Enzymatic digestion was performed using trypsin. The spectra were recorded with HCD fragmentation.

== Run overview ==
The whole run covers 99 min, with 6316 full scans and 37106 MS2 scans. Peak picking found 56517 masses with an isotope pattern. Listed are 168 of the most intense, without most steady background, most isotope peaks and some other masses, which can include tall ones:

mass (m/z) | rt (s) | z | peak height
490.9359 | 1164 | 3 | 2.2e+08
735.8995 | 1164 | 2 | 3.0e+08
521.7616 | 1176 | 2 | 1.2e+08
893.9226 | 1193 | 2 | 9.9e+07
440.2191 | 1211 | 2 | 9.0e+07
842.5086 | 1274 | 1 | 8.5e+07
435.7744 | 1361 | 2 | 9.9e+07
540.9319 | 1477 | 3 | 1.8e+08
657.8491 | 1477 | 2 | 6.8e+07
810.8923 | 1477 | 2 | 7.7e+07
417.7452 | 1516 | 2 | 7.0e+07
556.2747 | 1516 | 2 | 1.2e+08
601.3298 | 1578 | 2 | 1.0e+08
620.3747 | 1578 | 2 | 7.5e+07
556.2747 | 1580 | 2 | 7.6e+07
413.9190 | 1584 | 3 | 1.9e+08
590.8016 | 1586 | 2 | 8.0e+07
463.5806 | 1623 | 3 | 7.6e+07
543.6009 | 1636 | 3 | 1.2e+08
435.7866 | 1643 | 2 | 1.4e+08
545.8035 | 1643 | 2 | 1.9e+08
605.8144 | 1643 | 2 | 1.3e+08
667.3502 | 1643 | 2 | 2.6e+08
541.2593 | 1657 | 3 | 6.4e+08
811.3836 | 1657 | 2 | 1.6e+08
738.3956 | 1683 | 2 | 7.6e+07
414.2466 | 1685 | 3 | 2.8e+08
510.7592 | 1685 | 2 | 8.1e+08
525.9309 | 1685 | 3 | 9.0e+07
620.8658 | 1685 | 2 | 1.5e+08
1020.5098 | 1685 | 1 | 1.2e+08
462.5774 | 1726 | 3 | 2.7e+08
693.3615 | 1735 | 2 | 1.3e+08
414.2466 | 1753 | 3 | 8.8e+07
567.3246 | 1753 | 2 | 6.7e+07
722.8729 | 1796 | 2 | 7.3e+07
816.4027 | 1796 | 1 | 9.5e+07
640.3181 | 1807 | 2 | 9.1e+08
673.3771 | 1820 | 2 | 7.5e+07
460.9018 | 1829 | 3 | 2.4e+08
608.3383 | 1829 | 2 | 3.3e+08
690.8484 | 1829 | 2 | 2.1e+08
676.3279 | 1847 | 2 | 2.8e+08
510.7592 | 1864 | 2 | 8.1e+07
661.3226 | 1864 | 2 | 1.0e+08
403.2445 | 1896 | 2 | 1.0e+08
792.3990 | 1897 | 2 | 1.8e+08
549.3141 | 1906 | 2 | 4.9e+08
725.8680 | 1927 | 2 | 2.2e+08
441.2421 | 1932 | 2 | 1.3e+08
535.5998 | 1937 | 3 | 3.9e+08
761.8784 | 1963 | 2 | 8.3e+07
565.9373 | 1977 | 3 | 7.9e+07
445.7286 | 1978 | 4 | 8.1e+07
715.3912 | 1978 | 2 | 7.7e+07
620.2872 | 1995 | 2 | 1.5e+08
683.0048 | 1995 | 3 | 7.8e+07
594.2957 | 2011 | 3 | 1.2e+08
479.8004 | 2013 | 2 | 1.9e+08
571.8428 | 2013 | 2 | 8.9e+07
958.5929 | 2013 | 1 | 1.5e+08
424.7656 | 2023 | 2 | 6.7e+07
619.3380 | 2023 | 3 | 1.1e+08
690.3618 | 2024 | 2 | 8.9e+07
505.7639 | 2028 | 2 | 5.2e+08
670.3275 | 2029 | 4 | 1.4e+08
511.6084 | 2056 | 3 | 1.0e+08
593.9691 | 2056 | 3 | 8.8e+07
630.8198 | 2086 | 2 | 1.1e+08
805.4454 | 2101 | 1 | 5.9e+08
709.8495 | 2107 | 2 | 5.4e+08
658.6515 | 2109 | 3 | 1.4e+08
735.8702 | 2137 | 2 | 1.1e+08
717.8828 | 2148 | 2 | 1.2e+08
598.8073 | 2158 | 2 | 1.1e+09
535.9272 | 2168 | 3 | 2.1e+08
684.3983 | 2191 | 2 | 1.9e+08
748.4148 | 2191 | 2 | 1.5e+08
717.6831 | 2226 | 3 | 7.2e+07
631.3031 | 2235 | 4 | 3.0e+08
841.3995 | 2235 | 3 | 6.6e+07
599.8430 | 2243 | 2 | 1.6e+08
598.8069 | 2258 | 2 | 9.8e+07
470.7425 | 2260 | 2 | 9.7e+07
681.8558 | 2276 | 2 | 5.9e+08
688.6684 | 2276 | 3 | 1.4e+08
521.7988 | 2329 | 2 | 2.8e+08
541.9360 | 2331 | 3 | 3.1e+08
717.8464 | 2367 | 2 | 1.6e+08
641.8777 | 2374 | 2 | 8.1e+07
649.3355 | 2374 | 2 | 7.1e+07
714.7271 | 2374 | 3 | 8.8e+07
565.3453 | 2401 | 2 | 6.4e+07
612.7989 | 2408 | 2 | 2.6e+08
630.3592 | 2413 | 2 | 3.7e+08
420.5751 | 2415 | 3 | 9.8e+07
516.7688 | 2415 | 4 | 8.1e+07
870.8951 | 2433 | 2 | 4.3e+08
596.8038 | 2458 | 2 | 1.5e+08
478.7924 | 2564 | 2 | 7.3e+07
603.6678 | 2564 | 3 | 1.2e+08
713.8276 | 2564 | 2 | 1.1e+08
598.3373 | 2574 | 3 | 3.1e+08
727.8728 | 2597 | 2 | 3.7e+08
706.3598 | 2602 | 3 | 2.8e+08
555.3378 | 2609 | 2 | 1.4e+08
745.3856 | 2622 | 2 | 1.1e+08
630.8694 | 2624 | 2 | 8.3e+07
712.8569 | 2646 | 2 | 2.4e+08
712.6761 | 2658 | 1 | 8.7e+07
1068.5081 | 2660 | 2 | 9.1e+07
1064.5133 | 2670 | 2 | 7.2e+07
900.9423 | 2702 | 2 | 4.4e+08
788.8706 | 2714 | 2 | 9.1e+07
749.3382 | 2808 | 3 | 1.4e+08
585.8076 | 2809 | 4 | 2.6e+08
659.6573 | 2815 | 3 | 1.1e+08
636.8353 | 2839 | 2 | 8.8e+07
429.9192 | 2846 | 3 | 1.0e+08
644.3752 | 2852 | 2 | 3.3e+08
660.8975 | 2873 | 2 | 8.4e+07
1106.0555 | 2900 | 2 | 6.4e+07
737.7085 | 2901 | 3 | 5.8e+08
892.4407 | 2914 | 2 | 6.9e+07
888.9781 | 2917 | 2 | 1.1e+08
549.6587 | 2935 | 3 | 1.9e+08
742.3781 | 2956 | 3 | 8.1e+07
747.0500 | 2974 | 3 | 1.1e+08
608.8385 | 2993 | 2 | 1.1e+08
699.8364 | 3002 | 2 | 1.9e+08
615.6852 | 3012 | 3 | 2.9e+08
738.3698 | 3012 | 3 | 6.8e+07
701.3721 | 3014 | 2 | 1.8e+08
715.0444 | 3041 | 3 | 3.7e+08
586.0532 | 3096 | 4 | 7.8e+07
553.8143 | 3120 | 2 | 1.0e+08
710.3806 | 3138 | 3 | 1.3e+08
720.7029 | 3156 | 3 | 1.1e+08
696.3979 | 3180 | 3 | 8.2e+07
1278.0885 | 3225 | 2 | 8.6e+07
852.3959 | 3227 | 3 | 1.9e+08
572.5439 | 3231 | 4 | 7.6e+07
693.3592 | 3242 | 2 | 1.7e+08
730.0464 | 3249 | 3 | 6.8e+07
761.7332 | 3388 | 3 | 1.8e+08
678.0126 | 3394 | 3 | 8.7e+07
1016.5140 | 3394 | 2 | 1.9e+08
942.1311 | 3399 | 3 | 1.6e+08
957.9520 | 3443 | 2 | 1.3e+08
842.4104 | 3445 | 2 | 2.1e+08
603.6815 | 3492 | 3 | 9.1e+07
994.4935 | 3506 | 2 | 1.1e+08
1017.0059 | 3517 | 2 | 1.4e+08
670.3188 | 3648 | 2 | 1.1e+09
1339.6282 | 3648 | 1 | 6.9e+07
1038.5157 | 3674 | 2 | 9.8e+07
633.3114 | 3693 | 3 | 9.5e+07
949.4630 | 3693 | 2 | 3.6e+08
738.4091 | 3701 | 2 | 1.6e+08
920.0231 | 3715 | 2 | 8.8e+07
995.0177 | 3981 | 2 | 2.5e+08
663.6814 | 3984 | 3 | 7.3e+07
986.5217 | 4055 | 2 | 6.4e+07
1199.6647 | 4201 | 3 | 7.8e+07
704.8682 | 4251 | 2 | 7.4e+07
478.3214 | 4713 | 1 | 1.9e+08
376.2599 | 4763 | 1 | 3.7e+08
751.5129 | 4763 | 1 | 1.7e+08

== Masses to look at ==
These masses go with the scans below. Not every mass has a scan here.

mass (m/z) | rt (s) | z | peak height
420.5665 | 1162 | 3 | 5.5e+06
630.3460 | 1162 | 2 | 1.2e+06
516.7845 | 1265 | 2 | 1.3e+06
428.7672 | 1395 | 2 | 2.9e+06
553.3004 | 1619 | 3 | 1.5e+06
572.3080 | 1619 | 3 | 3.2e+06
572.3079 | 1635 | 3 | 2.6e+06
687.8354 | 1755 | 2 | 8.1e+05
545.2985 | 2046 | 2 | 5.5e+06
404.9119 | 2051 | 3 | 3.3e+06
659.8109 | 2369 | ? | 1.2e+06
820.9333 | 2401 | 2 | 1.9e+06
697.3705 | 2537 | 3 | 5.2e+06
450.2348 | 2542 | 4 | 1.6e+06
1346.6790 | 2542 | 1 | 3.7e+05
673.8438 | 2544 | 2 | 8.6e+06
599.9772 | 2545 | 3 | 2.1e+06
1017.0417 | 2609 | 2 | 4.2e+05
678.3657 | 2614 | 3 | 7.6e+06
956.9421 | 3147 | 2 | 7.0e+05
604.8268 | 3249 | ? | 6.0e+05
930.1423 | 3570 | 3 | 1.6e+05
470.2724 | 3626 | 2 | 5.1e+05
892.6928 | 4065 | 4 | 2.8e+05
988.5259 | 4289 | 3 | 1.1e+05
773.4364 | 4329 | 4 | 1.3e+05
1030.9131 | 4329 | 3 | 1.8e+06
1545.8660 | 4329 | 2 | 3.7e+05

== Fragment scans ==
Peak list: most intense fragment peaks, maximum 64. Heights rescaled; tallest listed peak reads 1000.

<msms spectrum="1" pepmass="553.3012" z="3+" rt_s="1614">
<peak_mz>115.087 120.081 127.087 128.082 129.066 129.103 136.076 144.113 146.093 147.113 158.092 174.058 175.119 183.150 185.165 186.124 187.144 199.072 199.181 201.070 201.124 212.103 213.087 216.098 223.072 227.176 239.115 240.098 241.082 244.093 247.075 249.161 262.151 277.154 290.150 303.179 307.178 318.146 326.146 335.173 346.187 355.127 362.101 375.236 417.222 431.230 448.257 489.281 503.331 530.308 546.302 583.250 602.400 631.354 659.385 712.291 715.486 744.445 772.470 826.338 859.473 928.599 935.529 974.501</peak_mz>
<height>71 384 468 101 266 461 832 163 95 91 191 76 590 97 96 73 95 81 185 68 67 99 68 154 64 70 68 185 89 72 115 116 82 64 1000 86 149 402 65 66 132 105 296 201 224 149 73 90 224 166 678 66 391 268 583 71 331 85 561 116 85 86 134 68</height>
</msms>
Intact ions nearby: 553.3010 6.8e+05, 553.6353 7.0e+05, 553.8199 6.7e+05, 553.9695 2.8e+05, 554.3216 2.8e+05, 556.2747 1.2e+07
Labelled peaks: 175.119 = y1+, 262.151 = y2+, 375.236 = y3+, 503.331 = y4+, 602.400 = y5+, 715.486 = y6+, 928.599 = y8+, 158.092 = y1-NH3+, 239.115 = b2-H2O+, 240.098 = b2-NH3+, 326.146 = b3-H2O+, 583.250 = b5-H2O+, 712.291 = b6-H2O+, 826.338 = b7-H2O+
Best match: QQSQEENVIVKLSR
Probability correct: 99%
Other contenders: none
Probable co-eluting peptide: MDDLTIAGGGR, charge 2, m/z 553.27; its peaks: 247.075 = b2+, 346.187 = y4+, 362.101 = b3+, 417.222 = y5+, 530.308 = y6+, 631.354 = y7+

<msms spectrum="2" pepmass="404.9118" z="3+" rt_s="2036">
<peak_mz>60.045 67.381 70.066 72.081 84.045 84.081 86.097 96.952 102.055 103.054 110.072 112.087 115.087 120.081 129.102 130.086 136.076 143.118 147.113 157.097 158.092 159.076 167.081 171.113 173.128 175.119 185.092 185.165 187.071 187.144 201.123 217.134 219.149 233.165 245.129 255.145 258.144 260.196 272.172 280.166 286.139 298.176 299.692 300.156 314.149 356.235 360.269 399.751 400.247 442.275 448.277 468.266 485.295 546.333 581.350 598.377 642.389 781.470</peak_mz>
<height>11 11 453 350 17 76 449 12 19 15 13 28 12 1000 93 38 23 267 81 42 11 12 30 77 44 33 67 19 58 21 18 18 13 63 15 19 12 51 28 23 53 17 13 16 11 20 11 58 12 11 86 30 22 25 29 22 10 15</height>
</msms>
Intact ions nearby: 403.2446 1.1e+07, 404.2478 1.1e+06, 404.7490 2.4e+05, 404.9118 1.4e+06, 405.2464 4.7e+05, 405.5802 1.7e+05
Labelled peaks: 175.119 = y1+, 272.172 = y2+, 485.295 = y4+, 598.377 = y5+, 299.692 = y5++, 356.235 = y6++, 399.751 = y7++, 448.277 = y8++, 171.113 = b2+, 158.092 = y1-NH3+, 255.145 = y2-NH3+, 468.266 = y4-NH3+, 581.350 = y5-NH3+, 781.470 = y7-NH3+, 143.118 = a2+, 157.097 = internal-PS-CO, 167.081 = internal-PS-H2O, 173.128 = internal-SI-CO, 185.092 = internal-PS, 201.123 = internal-SI, 217.134 = internal-FP-CO, 245.129 = internal-FP, 280.166 = internal-PSI-H2O, 298.176 = internal-PSI, 60.045 = immonium S, 70.066 = immonium P, 72.081 = immonium V, 86.097 = immonium L/I, 112.087 = immonium R-NH3, 120.081 = immonium F
Best match: AVFPSIIGRPR
Probability correct: 99%
Other contenders: none

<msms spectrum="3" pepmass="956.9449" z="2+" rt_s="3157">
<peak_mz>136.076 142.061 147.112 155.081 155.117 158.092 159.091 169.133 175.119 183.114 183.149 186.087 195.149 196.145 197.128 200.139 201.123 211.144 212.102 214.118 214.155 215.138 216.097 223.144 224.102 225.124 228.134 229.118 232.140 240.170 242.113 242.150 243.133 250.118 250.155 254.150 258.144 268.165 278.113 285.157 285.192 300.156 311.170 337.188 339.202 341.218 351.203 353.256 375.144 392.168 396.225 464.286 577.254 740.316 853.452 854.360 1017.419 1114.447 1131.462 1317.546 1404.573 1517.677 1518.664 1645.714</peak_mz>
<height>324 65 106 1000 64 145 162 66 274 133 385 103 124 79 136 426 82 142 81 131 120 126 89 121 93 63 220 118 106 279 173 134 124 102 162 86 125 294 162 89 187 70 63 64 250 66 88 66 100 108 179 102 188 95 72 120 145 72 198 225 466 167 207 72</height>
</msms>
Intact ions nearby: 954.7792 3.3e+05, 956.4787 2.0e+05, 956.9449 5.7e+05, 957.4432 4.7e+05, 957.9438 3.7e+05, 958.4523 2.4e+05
Labelled peaks: 175.119 = y1+, 232.140 = y2+, 392.168 = y3+, 577.254 = y5+, 740.316 = y6+, 854.360 = y7+, 1017.419 = y8+, 1131.462 = y9+, 1317.546 = y10+, 1404.573 = y11+, 1517.677 = y12+, 1645.714 = y13+, 155.081 = b2+, 268.165 = b3+, 396.225 = b4+, 158.092 = y1-NH3+, 375.144 = y3-NH3+, 1114.447 = y9-NH3+, 250.155 = b3-H2O+, 240.170 = a3+, 183.114 = internal-IS-H2O, 183.149 = internal-PI-CO, 186.087 = internal-GQ, 201.123 = internal-IS, 211.144 = internal-PI, 214.155 = internal-IQ-CO, 242.150 = internal-IQ, 250.118 = internal-NY-CO, 278.113 = internal-NY, 339.202 = internal-PIQ, 136.076 = immonium Y, 159.091 = immonium W
Best match: GPIQISWNYNYGQC(+57.02)GR
Probability correct: 99%
Other contenders: none

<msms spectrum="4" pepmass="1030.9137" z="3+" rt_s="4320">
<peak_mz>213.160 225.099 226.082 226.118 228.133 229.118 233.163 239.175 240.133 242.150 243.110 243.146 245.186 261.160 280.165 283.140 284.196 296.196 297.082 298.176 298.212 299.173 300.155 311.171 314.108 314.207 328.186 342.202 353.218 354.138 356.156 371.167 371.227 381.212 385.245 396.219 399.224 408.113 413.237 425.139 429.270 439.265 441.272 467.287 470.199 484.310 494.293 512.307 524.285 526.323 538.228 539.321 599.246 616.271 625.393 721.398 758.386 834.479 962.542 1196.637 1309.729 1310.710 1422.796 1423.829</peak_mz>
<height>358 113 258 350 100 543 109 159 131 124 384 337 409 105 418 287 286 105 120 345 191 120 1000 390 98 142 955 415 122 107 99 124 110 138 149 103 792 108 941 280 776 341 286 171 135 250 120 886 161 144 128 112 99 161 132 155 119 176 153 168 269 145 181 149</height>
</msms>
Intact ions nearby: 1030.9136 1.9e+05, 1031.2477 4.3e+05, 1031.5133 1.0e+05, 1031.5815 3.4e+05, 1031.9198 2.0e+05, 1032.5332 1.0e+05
Labelled peaks: 245.186 = y2+, 429.270 = y4+, 213.160 = b2+, 328.186 = b3+, 441.272 = b4+, 512.307 = b5+, 625.393 = b6+, 314.207 = y3-H2O+, 539.321 = y5-H2O+, 494.293 = b5-H2O+, 484.310 = a5+, 280.165 = internal-PSL-H2O, 283.140 = internal-PGQ, 298.176 = internal-PSL, 298.212 = internal-LAI, 299.173 = internal-GQL, 300.155 = internal-DLA, 311.171 = internal-PVN, 342.202 = internal-LDL, 371.167 = internal-QNQ, 371.227 = internal-LLSG, 413.237 = internal-LDLA, 439.265 = internal-PVNK, 524.285 = internal-PGQLQ
Best match: VLDLAIPVNKPGQLQSFLLSGTQNQPSLL
Probability correct: 90%
Other contenders: none

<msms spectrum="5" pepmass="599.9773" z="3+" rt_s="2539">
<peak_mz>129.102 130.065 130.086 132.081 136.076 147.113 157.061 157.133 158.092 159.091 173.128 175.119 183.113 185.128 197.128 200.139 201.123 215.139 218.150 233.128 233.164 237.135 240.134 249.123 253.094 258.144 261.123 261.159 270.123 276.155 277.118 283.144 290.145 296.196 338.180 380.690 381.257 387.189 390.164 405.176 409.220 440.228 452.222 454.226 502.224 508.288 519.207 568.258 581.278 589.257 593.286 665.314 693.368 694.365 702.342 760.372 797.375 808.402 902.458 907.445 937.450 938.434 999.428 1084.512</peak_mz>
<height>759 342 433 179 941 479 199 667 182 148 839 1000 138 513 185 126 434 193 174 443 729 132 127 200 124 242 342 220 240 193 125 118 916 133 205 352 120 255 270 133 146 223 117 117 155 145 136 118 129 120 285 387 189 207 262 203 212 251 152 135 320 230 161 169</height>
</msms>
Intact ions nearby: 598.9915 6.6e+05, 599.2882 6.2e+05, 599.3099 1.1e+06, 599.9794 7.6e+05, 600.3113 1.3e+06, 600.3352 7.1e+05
Labelled peaks: 147.113 = y1+, 276.155 = y2+, 568.258 = y4+, 665.314 = y5+, 409.220 = b4+, 508.288 = b5+, 760.372 = b7+, 380.690 = b7++, 907.445 = b8+, 454.226 = b8++, 129.102 = y1-H2O+, 130.086 = y1-NH3+, 258.144 = y2-H2O+, 387.189 = y3-H2O+, 390.164 = internal-PYE, 519.207 = internal-PYEE, 136.076 = immonium Y
Best match: GTLHVHDFIIPYEEK
Probability correct: 99%
Other contenders: none

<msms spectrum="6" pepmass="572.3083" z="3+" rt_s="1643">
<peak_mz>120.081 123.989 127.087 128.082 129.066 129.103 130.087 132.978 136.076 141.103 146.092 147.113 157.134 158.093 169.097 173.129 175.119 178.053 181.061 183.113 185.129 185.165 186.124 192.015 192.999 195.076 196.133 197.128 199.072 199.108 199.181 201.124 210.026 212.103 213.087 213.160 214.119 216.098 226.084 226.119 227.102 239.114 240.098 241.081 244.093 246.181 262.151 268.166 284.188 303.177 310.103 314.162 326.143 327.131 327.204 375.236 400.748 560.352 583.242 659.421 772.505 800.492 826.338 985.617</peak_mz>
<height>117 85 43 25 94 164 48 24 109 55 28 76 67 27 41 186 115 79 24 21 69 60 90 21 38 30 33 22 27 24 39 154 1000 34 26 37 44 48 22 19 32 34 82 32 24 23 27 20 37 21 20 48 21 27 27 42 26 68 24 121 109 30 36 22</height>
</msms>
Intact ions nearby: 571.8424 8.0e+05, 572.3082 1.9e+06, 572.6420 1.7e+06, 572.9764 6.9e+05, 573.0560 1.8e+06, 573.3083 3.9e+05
Compared with scan 1, the neutral mass is about 57.02 Da heavier. The peaks in common include that scan's y1+, y2+ and y3+. Shifted by that mass: scan 1's y4+ to 560.352, y5+ to 659.421, y6+ to 772.505, y8+ to 985.617.
Labelled peaks: 175.119 = y1+, 262.151 = y2+, 375.236 = y3+, 560.352 = y4+, 659.421 = y5+, 772.505 = y6+, 985.617 = y8+, 158.093 = y1-NH3+, 239.114 = b2-H2O+, 240.098 = b2-NH3+, 326.143 = b3-H2O+, 327.131 = b3-NH3+, 583.242 = b5-H2O+, 826.338 = b7-H2O+
Best match: QQSQEENVIVK(+57.02)LSR
Probability correct: 90%
Other contenders: none

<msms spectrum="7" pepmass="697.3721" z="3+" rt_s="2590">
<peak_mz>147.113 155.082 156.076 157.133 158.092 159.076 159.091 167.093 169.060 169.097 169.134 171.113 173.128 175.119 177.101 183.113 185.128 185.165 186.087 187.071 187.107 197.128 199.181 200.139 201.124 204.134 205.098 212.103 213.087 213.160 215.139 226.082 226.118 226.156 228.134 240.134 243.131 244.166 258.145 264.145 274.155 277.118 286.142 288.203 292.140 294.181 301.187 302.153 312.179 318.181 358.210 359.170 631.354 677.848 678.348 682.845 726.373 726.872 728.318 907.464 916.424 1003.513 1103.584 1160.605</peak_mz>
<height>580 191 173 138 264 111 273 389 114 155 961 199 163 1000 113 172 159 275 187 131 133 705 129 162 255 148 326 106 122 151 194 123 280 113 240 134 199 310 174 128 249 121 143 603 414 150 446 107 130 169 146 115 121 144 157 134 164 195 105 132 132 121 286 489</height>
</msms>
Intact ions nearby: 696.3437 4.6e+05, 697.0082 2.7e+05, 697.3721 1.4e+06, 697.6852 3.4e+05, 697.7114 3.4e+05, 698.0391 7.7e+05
Labelled peaks: 175.119 = y1+, 631.354 = y6+, 907.464 = y8+, 1103.584 = y10+, 1160.605 = y11+, 677.848 = y12++, 726.373 = y13++, 197.128 = b2+, 158.092 = y1-NH3+, 169.134 = a2+, 678.348 = y12++ isotope, 726.872 = y13++ isotope
Best match: VPVLETPH(+57.02)GPVFESNAIAR
Probability correct: 40%
Other contenders: none

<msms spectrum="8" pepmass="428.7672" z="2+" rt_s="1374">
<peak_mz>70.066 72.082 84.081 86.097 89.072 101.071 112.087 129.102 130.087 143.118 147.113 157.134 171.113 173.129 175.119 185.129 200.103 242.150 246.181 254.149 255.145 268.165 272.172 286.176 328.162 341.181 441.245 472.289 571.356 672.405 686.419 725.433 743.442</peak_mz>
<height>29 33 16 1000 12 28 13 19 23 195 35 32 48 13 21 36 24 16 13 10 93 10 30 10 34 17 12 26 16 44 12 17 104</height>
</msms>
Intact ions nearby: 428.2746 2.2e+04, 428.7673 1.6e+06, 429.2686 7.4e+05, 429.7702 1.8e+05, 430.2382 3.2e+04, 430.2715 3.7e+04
Labelled peaks: 147.113 = y1+, 246.181 = y2+, 686.419 = y6+, 171.113 = b2+, 242.150 = b3+, 129.102 = y1-H2O+, 130.087 = y1-NH3+, 143.118 = a2+, 157.134 = internal-LA-CO, 185.129 = internal-LA, 200.103 = internal-AQ, 328.162 = internal-AQQ, 441.245 = internal-LAQQ, 72.082 = immonium V, 84.081 = immonium K-NH3, 86.097 = immonium L/I, 101.071 = immonium Q
Best match: GLAQQLVK
Probability correct: 75%
Other contenders: LGAQQLVK 15%
Two adjacent residues could be the other way round.

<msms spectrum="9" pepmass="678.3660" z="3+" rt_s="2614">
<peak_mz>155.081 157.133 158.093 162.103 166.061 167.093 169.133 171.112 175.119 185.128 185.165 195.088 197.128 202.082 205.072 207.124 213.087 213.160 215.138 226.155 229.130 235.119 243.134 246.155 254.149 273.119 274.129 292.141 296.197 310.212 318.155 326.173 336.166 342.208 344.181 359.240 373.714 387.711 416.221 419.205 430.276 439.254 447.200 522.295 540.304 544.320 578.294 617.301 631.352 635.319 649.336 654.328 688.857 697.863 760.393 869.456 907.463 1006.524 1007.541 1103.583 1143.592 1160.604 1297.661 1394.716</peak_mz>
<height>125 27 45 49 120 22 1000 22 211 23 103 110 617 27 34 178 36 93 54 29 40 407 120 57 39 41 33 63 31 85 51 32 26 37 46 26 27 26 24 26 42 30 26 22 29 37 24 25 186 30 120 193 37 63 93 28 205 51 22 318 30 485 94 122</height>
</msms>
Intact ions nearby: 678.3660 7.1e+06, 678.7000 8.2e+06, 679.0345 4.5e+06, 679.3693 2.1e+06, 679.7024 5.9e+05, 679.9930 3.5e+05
Labelled peaks: 175.119 = y1+, 246.155 = y2+, 359.240 = y3+, 430.276 = y4+, 544.320 = y5+, 631.352 = y6+, 760.393 = y7+, 907.463 = y8+, 1006.524 = y9+, 1103.583 = y10+, 1160.604 = y11+, 1297.661 = y12+, 649.336 = y12++, 1394.716 = y13+, 697.863 = y13++, 869.456 = y16++, 197.128 = b2+, 296.197 = b3+, 158.093 = y1-NH3+, 229.130 = y2-NH3+, 688.857 = y13-H2O++, 169.133 = a2+, 155.081 = internal-GP, 157.133 = internal-AI-CO, 167.093 = internal-HG-CO, 185.128 = internal-AI, 185.165 = internal-VL-CO, 195.088 = internal-HG, 202.082 = internal-SN, 207.124 = internal-PH-CO, 213.160 = internal-VL, 215.138 = internal-LE-CO, 235.119 = internal-PH, 243.134 = internal-LE, 254.149 = internal-GPV, 273.119 = internal-SNA, 292.141 = internal-PHG, 310.212 = internal-PVL, 318.155 = internal-TPH-H2O, 326.173 = internal-LET-H2O, 336.166 = internal-TPH, 344.181 = internal-LET, 439.254 = internal-PVLE, 540.304 = internal-PVLET
Best match: VPVLETPHGPVFESNAIAR
Probability correct: 99%
Other contenders: none

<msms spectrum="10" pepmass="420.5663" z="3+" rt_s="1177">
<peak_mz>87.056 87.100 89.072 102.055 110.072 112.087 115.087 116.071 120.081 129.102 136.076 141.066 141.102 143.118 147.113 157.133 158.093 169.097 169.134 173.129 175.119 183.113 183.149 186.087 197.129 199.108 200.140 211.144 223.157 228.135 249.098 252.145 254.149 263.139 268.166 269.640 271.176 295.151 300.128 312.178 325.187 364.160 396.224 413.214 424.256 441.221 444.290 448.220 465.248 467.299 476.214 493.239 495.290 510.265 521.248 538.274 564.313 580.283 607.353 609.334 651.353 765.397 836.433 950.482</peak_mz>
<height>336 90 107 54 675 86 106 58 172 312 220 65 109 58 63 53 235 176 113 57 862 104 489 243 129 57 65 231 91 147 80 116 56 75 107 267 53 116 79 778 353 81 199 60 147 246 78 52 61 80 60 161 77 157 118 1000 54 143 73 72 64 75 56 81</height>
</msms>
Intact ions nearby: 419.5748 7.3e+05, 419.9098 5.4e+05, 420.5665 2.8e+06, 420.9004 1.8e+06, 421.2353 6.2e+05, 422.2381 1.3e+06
Labelled peaks: 175.119 = y1+, 312.178 = y2+, 441.221 = y3+, 538.274 = y4+, 269.640 = y4++, 651.353 = y5+, 765.397 = y6+, 836.433 = y7+, 950.482 = y8+, 197.129 = b2+, 424.256 = b4+, 495.290 = b5+, 609.334 = b6+, 158.093 = y1-NH3+, 295.151 = y2-NH3+, 521.248 = y4-NH3+, 169.134 = a2+, 467.299 = a5+, 183.149 = internal-PL-CO, 186.087 = internal-NA, 200.140 = internal-LN-CO, 211.144 = internal-PL, 228.135 = internal-LN, 300.128 = internal-NAN, 325.187 = internal-PLN, 364.160 = internal-PEH, 396.224 = internal-PLNA, 413.214 = internal-LNAN, 510.265 = internal-PLNAN, 87.056 = immonium N, 102.055 = immonium E, 110.072 = immonium H, 112.087 = immonium R-NH3
Best match: VPLNANIPEHR
Probability correct: 99%
Other contenders: none

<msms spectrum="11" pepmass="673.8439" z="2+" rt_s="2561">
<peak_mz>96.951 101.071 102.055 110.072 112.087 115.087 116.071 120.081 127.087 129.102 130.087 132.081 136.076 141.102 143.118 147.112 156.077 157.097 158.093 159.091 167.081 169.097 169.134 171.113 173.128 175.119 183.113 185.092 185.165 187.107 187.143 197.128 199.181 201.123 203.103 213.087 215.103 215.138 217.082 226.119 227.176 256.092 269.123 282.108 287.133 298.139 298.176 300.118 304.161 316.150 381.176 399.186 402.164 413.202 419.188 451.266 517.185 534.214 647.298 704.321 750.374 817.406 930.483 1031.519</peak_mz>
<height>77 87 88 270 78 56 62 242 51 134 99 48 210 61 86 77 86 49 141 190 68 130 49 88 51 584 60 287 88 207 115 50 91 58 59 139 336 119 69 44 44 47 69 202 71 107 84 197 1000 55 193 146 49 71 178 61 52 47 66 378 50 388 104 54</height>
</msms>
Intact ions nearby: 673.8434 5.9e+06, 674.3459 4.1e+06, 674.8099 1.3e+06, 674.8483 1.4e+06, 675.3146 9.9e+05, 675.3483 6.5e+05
Labelled peaks: 175.119 = y1+, 304.161 = y2+, 419.188 = y3+, 534.214 = y4+, 647.298 = y5+, 704.321 = y6+, 817.406 = y7+, 930.483 = y8+, 215.103 = b2+, 316.150 = b3+, 158.093 = y1-NH3+, 287.133 = y2-NH3+, 402.164 = y3-NH3+, 517.185 = y4-NH3+, 298.139 = b3-H2O+, 399.186 = b4-H2O+, 187.107 = a2+, 143.118 = internal-LG-CO, 171.113 = internal-LG, 185.092 = internal-TT-H2O, 187.143 = internal-TI-CO, 197.128 = internal-TI-H2O, 199.181 = internal-IL-CO, 203.103 = internal-TT, 215.138 = internal-TI, 217.082 = internal-DT, 227.176 = internal-IL, 102.055 = immonium E, 112.087 = immonium R-NH3
Best match: VDTTILGLDDER
Probability correct: 99%
Other contenders: none

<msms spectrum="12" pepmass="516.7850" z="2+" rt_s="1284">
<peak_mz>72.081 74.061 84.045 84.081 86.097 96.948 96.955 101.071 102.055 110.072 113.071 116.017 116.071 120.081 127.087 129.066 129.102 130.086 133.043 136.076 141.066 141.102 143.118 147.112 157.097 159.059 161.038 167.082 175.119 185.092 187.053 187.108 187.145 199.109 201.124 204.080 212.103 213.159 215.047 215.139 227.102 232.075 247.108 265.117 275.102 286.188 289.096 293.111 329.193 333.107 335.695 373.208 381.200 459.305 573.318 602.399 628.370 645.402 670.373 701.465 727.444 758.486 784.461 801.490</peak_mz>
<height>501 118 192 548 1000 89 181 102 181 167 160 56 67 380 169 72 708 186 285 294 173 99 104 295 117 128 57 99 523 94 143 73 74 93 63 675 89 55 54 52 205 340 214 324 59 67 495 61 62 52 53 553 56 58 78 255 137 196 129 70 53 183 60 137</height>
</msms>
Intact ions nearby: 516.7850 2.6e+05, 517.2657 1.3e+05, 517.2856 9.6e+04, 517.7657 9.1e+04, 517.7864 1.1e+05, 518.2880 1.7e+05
Labelled peaks: 175.119 = y1+, 459.305 = y3+, 645.402 = y5+, 801.490 = y7+, 232.075 = b2+, 289.096 = b3+, 329.193 = y2-NH3+, 628.370 = y5-NH3+, 727.444 = y6-NH3+, 784.461 = y7-NH3+, 133.043 = a1+, 204.080 = a2+, 72.081 = immonium V, 86.097 = immonium L/I
Best match: C(+57.02)AGVSVLK(+43.01)R
Probability correct: 90%
Other contenders: none

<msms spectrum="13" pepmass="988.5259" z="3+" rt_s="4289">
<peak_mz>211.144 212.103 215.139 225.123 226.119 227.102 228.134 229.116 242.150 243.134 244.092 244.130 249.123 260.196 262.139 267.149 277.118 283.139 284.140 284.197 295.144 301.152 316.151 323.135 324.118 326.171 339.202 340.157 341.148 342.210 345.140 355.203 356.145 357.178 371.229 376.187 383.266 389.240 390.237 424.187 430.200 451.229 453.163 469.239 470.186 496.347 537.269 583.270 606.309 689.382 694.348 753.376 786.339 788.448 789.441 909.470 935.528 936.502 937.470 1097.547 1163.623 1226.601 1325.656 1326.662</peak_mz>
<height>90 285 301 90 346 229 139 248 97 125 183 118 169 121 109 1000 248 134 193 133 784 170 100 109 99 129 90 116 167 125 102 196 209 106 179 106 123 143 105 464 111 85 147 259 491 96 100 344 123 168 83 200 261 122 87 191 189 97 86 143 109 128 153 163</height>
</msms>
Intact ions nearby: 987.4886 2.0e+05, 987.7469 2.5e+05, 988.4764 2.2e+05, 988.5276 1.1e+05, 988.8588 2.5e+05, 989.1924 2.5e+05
Labelled peaks: 260.196 = y2+, 389.240 = y3+, 689.382 = y6+, 788.448 = y7+, 935.528 = y8+, 1163.623 = y10+, 295.144 = b2+, 424.187 = b3+, 537.269 = b4+, 371.229 = y3-H2O+, 267.149 = a2+, 283.139 = internal-VNS-H2O, 301.152 = internal-VNS, 316.151 = internal-SVE, 339.202 = internal-PQL, 357.178 = internal-LQD, 376.187 = internal-DIF, 469.239 = internal-PEKN, 694.348 = internal-PEKNPQ
Best match: FFEITPEKNPQLQDLDIFVNSVEIK
Probability correct: 80%
Other contenders: FFEITPEKNPQLQDLNIFVNSVEIK selected as M+1 5%
More than one sequence is compatible with the scan.

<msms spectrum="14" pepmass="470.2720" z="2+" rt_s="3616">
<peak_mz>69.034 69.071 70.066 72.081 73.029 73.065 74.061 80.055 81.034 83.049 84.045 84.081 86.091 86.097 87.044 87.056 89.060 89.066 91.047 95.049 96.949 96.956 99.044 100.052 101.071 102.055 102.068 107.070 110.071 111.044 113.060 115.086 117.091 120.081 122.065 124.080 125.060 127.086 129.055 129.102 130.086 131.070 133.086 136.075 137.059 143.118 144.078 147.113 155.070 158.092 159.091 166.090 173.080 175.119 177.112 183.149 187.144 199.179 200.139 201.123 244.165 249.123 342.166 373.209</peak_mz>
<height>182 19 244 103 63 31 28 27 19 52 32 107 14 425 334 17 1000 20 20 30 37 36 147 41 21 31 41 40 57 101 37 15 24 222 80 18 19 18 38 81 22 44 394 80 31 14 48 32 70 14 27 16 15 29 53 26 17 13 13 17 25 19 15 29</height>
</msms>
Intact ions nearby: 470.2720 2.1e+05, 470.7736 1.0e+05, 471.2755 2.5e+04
Labelled peaks: no ion series assigned
Best match: no reliable match

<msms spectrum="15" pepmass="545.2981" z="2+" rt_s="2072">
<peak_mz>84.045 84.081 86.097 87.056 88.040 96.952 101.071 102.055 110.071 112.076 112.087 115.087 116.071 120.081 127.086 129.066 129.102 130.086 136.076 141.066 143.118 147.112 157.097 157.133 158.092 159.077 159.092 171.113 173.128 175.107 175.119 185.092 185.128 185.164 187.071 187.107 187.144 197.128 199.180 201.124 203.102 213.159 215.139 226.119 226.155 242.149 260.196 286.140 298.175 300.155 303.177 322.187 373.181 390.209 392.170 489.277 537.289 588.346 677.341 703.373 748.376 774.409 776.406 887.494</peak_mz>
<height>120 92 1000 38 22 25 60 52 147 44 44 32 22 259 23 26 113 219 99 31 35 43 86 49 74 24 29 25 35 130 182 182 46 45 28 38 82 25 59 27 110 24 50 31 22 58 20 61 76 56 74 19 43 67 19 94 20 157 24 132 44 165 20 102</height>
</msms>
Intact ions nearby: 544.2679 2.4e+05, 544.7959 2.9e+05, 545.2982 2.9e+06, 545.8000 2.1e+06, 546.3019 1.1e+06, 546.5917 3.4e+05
Labelled peaks: 175.119 = y1+, 303.177 = y3+, 390.209 = y4+, 489.277 = y5+, 588.346 = y6+, 703.373 = y7+, 774.409 = y8+, 887.494 = y9+, 203.102 = b2+, 158.092 = y1-NH3+, 373.181 = y4-NH3+, 185.092 = b2-H2O+, 298.175 = b3-H2O+, 175.107 = a2+, 101.071 = internal-GA-CO, 129.066 = internal-GA, 157.133 = internal-LA-CO, 159.077 = internal-AD-CO, 185.128 = internal-LA, 187.071 = internal-AD, 187.107 = internal-VS, 187.144 = internal-TL-CO, 197.128 = internal-TL-H2O, 215.139 = internal-TL, 286.140 = internal-ADV, 300.155 = internal-LAD, 86.097 = immonium L/I, 88.040 = immonium D, 112.087 = immonium R-NH3
Best match: TTLADVVSGAR
Probability correct: 99%
Other contenders: none

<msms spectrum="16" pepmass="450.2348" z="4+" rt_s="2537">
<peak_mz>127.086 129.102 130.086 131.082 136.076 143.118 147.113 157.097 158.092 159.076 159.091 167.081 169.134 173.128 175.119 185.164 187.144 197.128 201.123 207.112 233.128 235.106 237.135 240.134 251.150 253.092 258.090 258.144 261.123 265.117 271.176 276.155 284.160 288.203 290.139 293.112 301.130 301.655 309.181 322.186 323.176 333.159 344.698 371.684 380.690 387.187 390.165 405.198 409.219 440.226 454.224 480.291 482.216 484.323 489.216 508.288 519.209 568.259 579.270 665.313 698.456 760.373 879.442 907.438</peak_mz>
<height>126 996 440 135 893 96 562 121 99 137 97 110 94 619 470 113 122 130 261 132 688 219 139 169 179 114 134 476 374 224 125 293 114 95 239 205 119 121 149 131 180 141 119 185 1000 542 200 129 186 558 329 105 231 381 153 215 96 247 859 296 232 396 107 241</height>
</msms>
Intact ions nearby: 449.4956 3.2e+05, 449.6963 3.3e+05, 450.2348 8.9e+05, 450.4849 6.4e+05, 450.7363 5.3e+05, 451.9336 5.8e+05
Same neutral mass as scan 5, at another charge and at about the same time. Recurring here: scan 5's b7+, b7++, b8+, b8++, y1+, y2+, y4+ and y5+.
Labelled peaks: 147.113 = y1+, 276.155 = y2+, 405.198 = y3+, 568.259 = y4+, 665.313 = y5+, 333.159 = y5++, 159.076 = b2+, 409.219 = b4+, 508.288 = b5+, 323.176 = b6++, 760.373 = b7+, 380.690 = b7++, 907.438 = b8+, 454.224 = b8++, 129.102 = y1-H2O+, 130.086 = y1-NH3+, 258.144 = y2-H2O+, 387.187 = y3-H2O+, 371.684 = b7-H2O++, 131.082 = a2+, 480.291 = a5+, 879.442 = a8+, 233.128 = internal-PY-CO, 237.135 = internal-HV, 251.150 = internal-LH, 253.092 = internal-HD, 261.123 = internal-PY, 265.117 = internal-YE-CO, 293.112 = internal-YE, 390.165 = internal-PYE, 489.216 = internal-HVHD, 519.209 = internal-PYEE, 136.076 = immonium Y
Best match: GTLHVHDFIIPYEEK
Probability correct: 99%
Other contenders: none

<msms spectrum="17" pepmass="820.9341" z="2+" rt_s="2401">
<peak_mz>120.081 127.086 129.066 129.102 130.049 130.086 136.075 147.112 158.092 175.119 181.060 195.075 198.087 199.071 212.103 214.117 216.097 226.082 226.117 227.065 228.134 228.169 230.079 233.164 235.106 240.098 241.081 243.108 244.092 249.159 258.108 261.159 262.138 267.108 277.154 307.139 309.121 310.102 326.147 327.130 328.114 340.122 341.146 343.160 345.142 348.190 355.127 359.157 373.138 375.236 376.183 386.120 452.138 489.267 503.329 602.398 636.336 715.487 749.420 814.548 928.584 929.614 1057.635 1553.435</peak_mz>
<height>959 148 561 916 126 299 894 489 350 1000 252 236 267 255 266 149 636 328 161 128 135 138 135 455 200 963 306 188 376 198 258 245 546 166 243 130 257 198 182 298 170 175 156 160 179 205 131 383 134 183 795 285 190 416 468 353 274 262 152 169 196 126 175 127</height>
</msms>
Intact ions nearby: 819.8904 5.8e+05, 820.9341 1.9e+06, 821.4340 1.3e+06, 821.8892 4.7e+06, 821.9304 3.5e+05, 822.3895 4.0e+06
Relative to scan 1, the neutral mass is about 17.03 Da lighter. The peaks in common include scan 1's y1+, y3+, y4+, y5+, y6+ and y8+.
Labelled peaks: 175.119 = y1+, 375.236 = y3+, 503.329 = y4+, 602.398 = y5+, 715.487 = y6+, 814.548 = y7+, 928.584 = y8+, 1057.635 = y9+, 240.098 = b2+, 327.130 = b3+, 158.092 = y1-NH3+, 309.121 = b3-H2O+, 310.102 = b3-NH3+, 212.103 = a2+, 343.160 = internal-ENV, 345.142 = internal-SQE
Best match: (-17.03)-QQSQEENVIVKLSR
Probability correct: 99%
Other contenders: none

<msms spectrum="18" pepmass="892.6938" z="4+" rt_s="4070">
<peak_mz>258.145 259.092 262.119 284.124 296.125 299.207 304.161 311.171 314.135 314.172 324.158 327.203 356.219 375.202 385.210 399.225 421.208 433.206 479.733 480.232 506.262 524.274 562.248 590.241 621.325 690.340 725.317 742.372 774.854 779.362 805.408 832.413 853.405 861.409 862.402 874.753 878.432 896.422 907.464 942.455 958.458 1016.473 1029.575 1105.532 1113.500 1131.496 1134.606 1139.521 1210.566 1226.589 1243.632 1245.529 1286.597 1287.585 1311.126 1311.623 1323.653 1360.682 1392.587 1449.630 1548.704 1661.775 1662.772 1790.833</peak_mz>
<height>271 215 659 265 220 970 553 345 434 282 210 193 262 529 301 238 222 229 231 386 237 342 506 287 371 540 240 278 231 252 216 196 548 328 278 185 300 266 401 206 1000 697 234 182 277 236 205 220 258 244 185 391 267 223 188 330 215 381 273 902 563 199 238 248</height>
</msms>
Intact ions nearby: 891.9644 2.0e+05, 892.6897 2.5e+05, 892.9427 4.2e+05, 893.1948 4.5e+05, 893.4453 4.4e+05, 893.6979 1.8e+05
Labelled peaks: 304.161 = y2+, 433.206 = y3+, 562.248 = y4+, 690.340 = y5+, 853.405 = y6+, 1016.473 = y7+, 1131.496 = y8+, 1245.529 = y9+, 1449.630 = y11+, 725.317 = y11++, 1548.704 = y12+, 774.854 = y12++, 1661.775 = y13+, 1790.833 = y14+, 1311.126 = y21++, 327.203 = b4+, 1113.500 = y8-H2O+, 1210.566 = y19-NH3++, 299.207 = a4+, 296.125 = internal-PES-H2O, 314.135 = internal-PES, 324.158 = internal-PPE, 385.210 = internal-SLPS, 399.225 = internal-EIVG, 421.208 = internal-YKE, 524.274 = internal-PPESL, 621.325 = internal-PPPESL, 1311.623 = y21++ isotope, 1662.772 = y13+ isotope
Best match: VGGIPPPESLPSFEEIKEIVGFNDYYKEEER
Probability correct: 99%
Other contenders: none

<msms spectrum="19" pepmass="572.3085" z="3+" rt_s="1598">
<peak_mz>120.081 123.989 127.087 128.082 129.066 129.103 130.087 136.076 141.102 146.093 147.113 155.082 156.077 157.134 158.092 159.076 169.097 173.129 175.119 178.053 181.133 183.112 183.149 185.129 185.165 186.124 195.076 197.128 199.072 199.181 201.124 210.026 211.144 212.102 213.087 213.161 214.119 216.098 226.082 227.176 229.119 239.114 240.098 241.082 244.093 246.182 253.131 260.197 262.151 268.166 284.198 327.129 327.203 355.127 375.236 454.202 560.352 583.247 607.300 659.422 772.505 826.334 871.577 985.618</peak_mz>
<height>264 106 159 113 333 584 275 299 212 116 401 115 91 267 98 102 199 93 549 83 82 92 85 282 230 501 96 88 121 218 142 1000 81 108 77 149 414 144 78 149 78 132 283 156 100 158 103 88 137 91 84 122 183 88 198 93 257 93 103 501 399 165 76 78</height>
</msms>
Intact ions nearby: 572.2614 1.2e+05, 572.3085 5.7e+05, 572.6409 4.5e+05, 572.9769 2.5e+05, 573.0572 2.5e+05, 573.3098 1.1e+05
The same precursor as scan 6. The peaks in common include that scan's y1+, y2+, y3+, y4+, y5+, y6+ and y8+.
Labelled peaks: 175.119 = y1+, 262.151 = y2+, 375.236 = y3+, 560.352 = y4+, 659.422 = y5+, 772.505 = y6+, 871.577 = y7+, 985.618 = y8+, 158.092 = y1-NH3+, 239.114 = b2-H2O+, 240.098 = b2-NH3+, 327.129 = b3-NH3+, 454.202 = b4-H2O+, 583.247 = b5-H2O+, 826.334 = b7-H2O+, 327.203 = internal-NVI
Best match: QQSQEENVIVK(+57.02)LSR
Probability correct: 90%
Other contenders: none

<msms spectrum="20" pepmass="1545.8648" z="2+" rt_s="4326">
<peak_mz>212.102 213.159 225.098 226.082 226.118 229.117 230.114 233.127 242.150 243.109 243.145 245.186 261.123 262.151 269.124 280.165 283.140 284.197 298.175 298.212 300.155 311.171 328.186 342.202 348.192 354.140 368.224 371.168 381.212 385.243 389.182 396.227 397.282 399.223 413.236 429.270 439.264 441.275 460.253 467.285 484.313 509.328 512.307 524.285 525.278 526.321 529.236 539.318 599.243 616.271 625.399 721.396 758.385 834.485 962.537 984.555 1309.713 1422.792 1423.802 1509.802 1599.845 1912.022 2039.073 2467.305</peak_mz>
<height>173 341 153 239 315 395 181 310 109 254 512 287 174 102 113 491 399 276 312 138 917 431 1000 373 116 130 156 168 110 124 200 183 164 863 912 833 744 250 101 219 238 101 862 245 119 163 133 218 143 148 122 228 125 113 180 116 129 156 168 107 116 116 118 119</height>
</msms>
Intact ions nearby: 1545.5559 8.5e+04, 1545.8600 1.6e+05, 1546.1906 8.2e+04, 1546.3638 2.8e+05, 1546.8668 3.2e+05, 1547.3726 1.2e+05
The same neutral mass as scan 4, in a different charge state and at about the same time. Shared peaks include scan 4's b2+, b3+, b4+, b5+, b6+, y2+ and y4+.
Labelled peaks: 245.186 = y2+, 429.270 = y4+, 213.159 = b2+, 328.186 = b3+, 441.275 = b4+, 512.307 = b5+, 625.399 = b6+, 539.318 = y5-H2O+, 484.313 = a5+, 280.165 = internal-PSL-H2O, 283.140 = internal-PGQ, 298.175 = internal-PSL, 298.212 = internal-LAI, 300.155 = internal-DLA, 311.171 = internal-PVN, 342.202 = internal-LDL, 348.192 = internal-SFL, 371.168 = internal-QNQ, 396.227 = internal-PGQL, 413.236 = internal-LDLA, 439.264 = internal-PVNK, 524.285 = internal-PGQLQ
Best match: VLDLAIPVNKPGQLQSFLLSGTQNQPSLL
Probability correct: 80%
Other contenders: none

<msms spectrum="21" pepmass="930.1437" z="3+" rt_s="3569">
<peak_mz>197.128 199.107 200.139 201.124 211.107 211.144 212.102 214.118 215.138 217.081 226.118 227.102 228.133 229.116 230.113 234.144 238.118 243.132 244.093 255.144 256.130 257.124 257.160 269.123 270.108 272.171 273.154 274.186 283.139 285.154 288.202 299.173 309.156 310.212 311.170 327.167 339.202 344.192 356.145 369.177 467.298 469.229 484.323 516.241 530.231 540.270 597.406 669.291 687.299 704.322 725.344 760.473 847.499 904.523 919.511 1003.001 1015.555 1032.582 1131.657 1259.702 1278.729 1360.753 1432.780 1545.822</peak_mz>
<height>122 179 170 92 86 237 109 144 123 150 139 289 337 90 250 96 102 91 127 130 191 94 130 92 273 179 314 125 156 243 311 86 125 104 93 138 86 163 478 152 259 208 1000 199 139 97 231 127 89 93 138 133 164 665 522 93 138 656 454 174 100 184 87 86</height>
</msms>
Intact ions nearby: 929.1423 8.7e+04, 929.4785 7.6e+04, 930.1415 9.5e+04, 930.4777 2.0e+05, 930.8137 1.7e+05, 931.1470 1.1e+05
Labelled peaks: 274.186 = y2+, 484.323 = y4+, 597.406 = y5+, 760.473 = y6+, 847.499 = y7+, 904.523 = y8+, 1032.582 = y9+, 1131.657 = y10+, 1259.702 = y11+, 1360.753 = y12+, 1545.822 = y14+, 273.154 = b2+, 344.192 = b3+, 516.241 = b5+, 704.322 = b7+, 530.231 = b10++, 257.160 = y2-NH3+, 467.298 = y4-NH3+, 1015.555 = y9-NH3+, 255.144 = b2-H2O+, 256.130 = b2-NH3+, 327.167 = b3-NH3+, 687.299 = b7-NH3+, 199.107 = internal-TP, 200.139 = internal-QV-CO, 211.144 = internal-LP, 212.102 = internal-TQ-H2O, 215.138 = internal-EL-CO, 227.102 = internal-PE, 228.133 = internal-QV, 230.113 = internal-TQ, 243.132 = internal-EL, 244.093 = internal-AGD, 257.124 = internal-ANA, 285.154 = internal-VQG, 299.173 = internal-LAN, 310.212 = internal-PIV, 356.145 = internal-PEE, 469.229 = internal-PEEL
Best match: TK(+43.01)AGDSTPEELANATQVQGSYLPIVR
Probability correct: 70%
Other contenders: (+43.01)-TKAGDSTPEELANATQVQGSYLPIVR 15%
Positional isomers that this scan does not fully resolve.

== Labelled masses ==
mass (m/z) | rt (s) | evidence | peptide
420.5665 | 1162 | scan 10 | VPLNANIPEHR
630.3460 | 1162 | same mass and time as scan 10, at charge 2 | VPLNANIPEHR
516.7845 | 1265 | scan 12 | C(+57.02)AGVSVLK(+43.01)R
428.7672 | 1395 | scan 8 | GLAQQLVK (uncertain)
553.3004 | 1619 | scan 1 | QQSQEENVIVKLSR
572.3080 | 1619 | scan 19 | QQSQEENVIVK(+57.02)LSR
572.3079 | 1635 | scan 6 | QQSQEENVIVK(+57.02)LSR
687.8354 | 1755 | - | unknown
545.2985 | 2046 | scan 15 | TTLADVVSGAR
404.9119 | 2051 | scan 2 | AVFPSIIGRPR
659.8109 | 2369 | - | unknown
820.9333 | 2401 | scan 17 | (-17.03)-QQSQEENVIVKLSR
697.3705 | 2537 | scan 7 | VPVLETPH(+57.02)GPVFESNAIAR (only a guess)
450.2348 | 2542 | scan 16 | GTLHVHDFIIPYEEK
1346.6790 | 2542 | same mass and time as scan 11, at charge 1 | VDTTILGLDDER
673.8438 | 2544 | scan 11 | VDTTILGLDDER
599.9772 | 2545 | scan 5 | GTLHVHDFIIPYEEK
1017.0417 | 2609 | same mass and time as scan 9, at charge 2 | VPVLETPHGPVFESNAIAR
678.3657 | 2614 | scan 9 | VPVLETPHGPVFESNAIAR
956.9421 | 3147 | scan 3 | GPIQISWNYNYGQC(+57.02)GR
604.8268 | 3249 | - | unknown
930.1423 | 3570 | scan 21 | TK(+43.01)AGDSTPEELANATQVQGSYLPIVR (site uncertain)
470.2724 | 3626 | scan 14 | unknown
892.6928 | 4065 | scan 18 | VGGIPPPESLPSFEEIKEIVGFNDYYKEEER
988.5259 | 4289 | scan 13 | FFEITPEKNPQLQDLDIFVNSVEIK (uncertain)
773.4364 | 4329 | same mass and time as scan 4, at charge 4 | VLDLAIPVNKPGQLQSFLLSGTQNQPSLL
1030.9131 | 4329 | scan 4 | VLDLAIPVNKPGQLQSFLLSGTQNQPSLL
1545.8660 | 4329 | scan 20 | VLDLAIPVNKPGQLQSFLLSGTQNQPSLL (uncertain)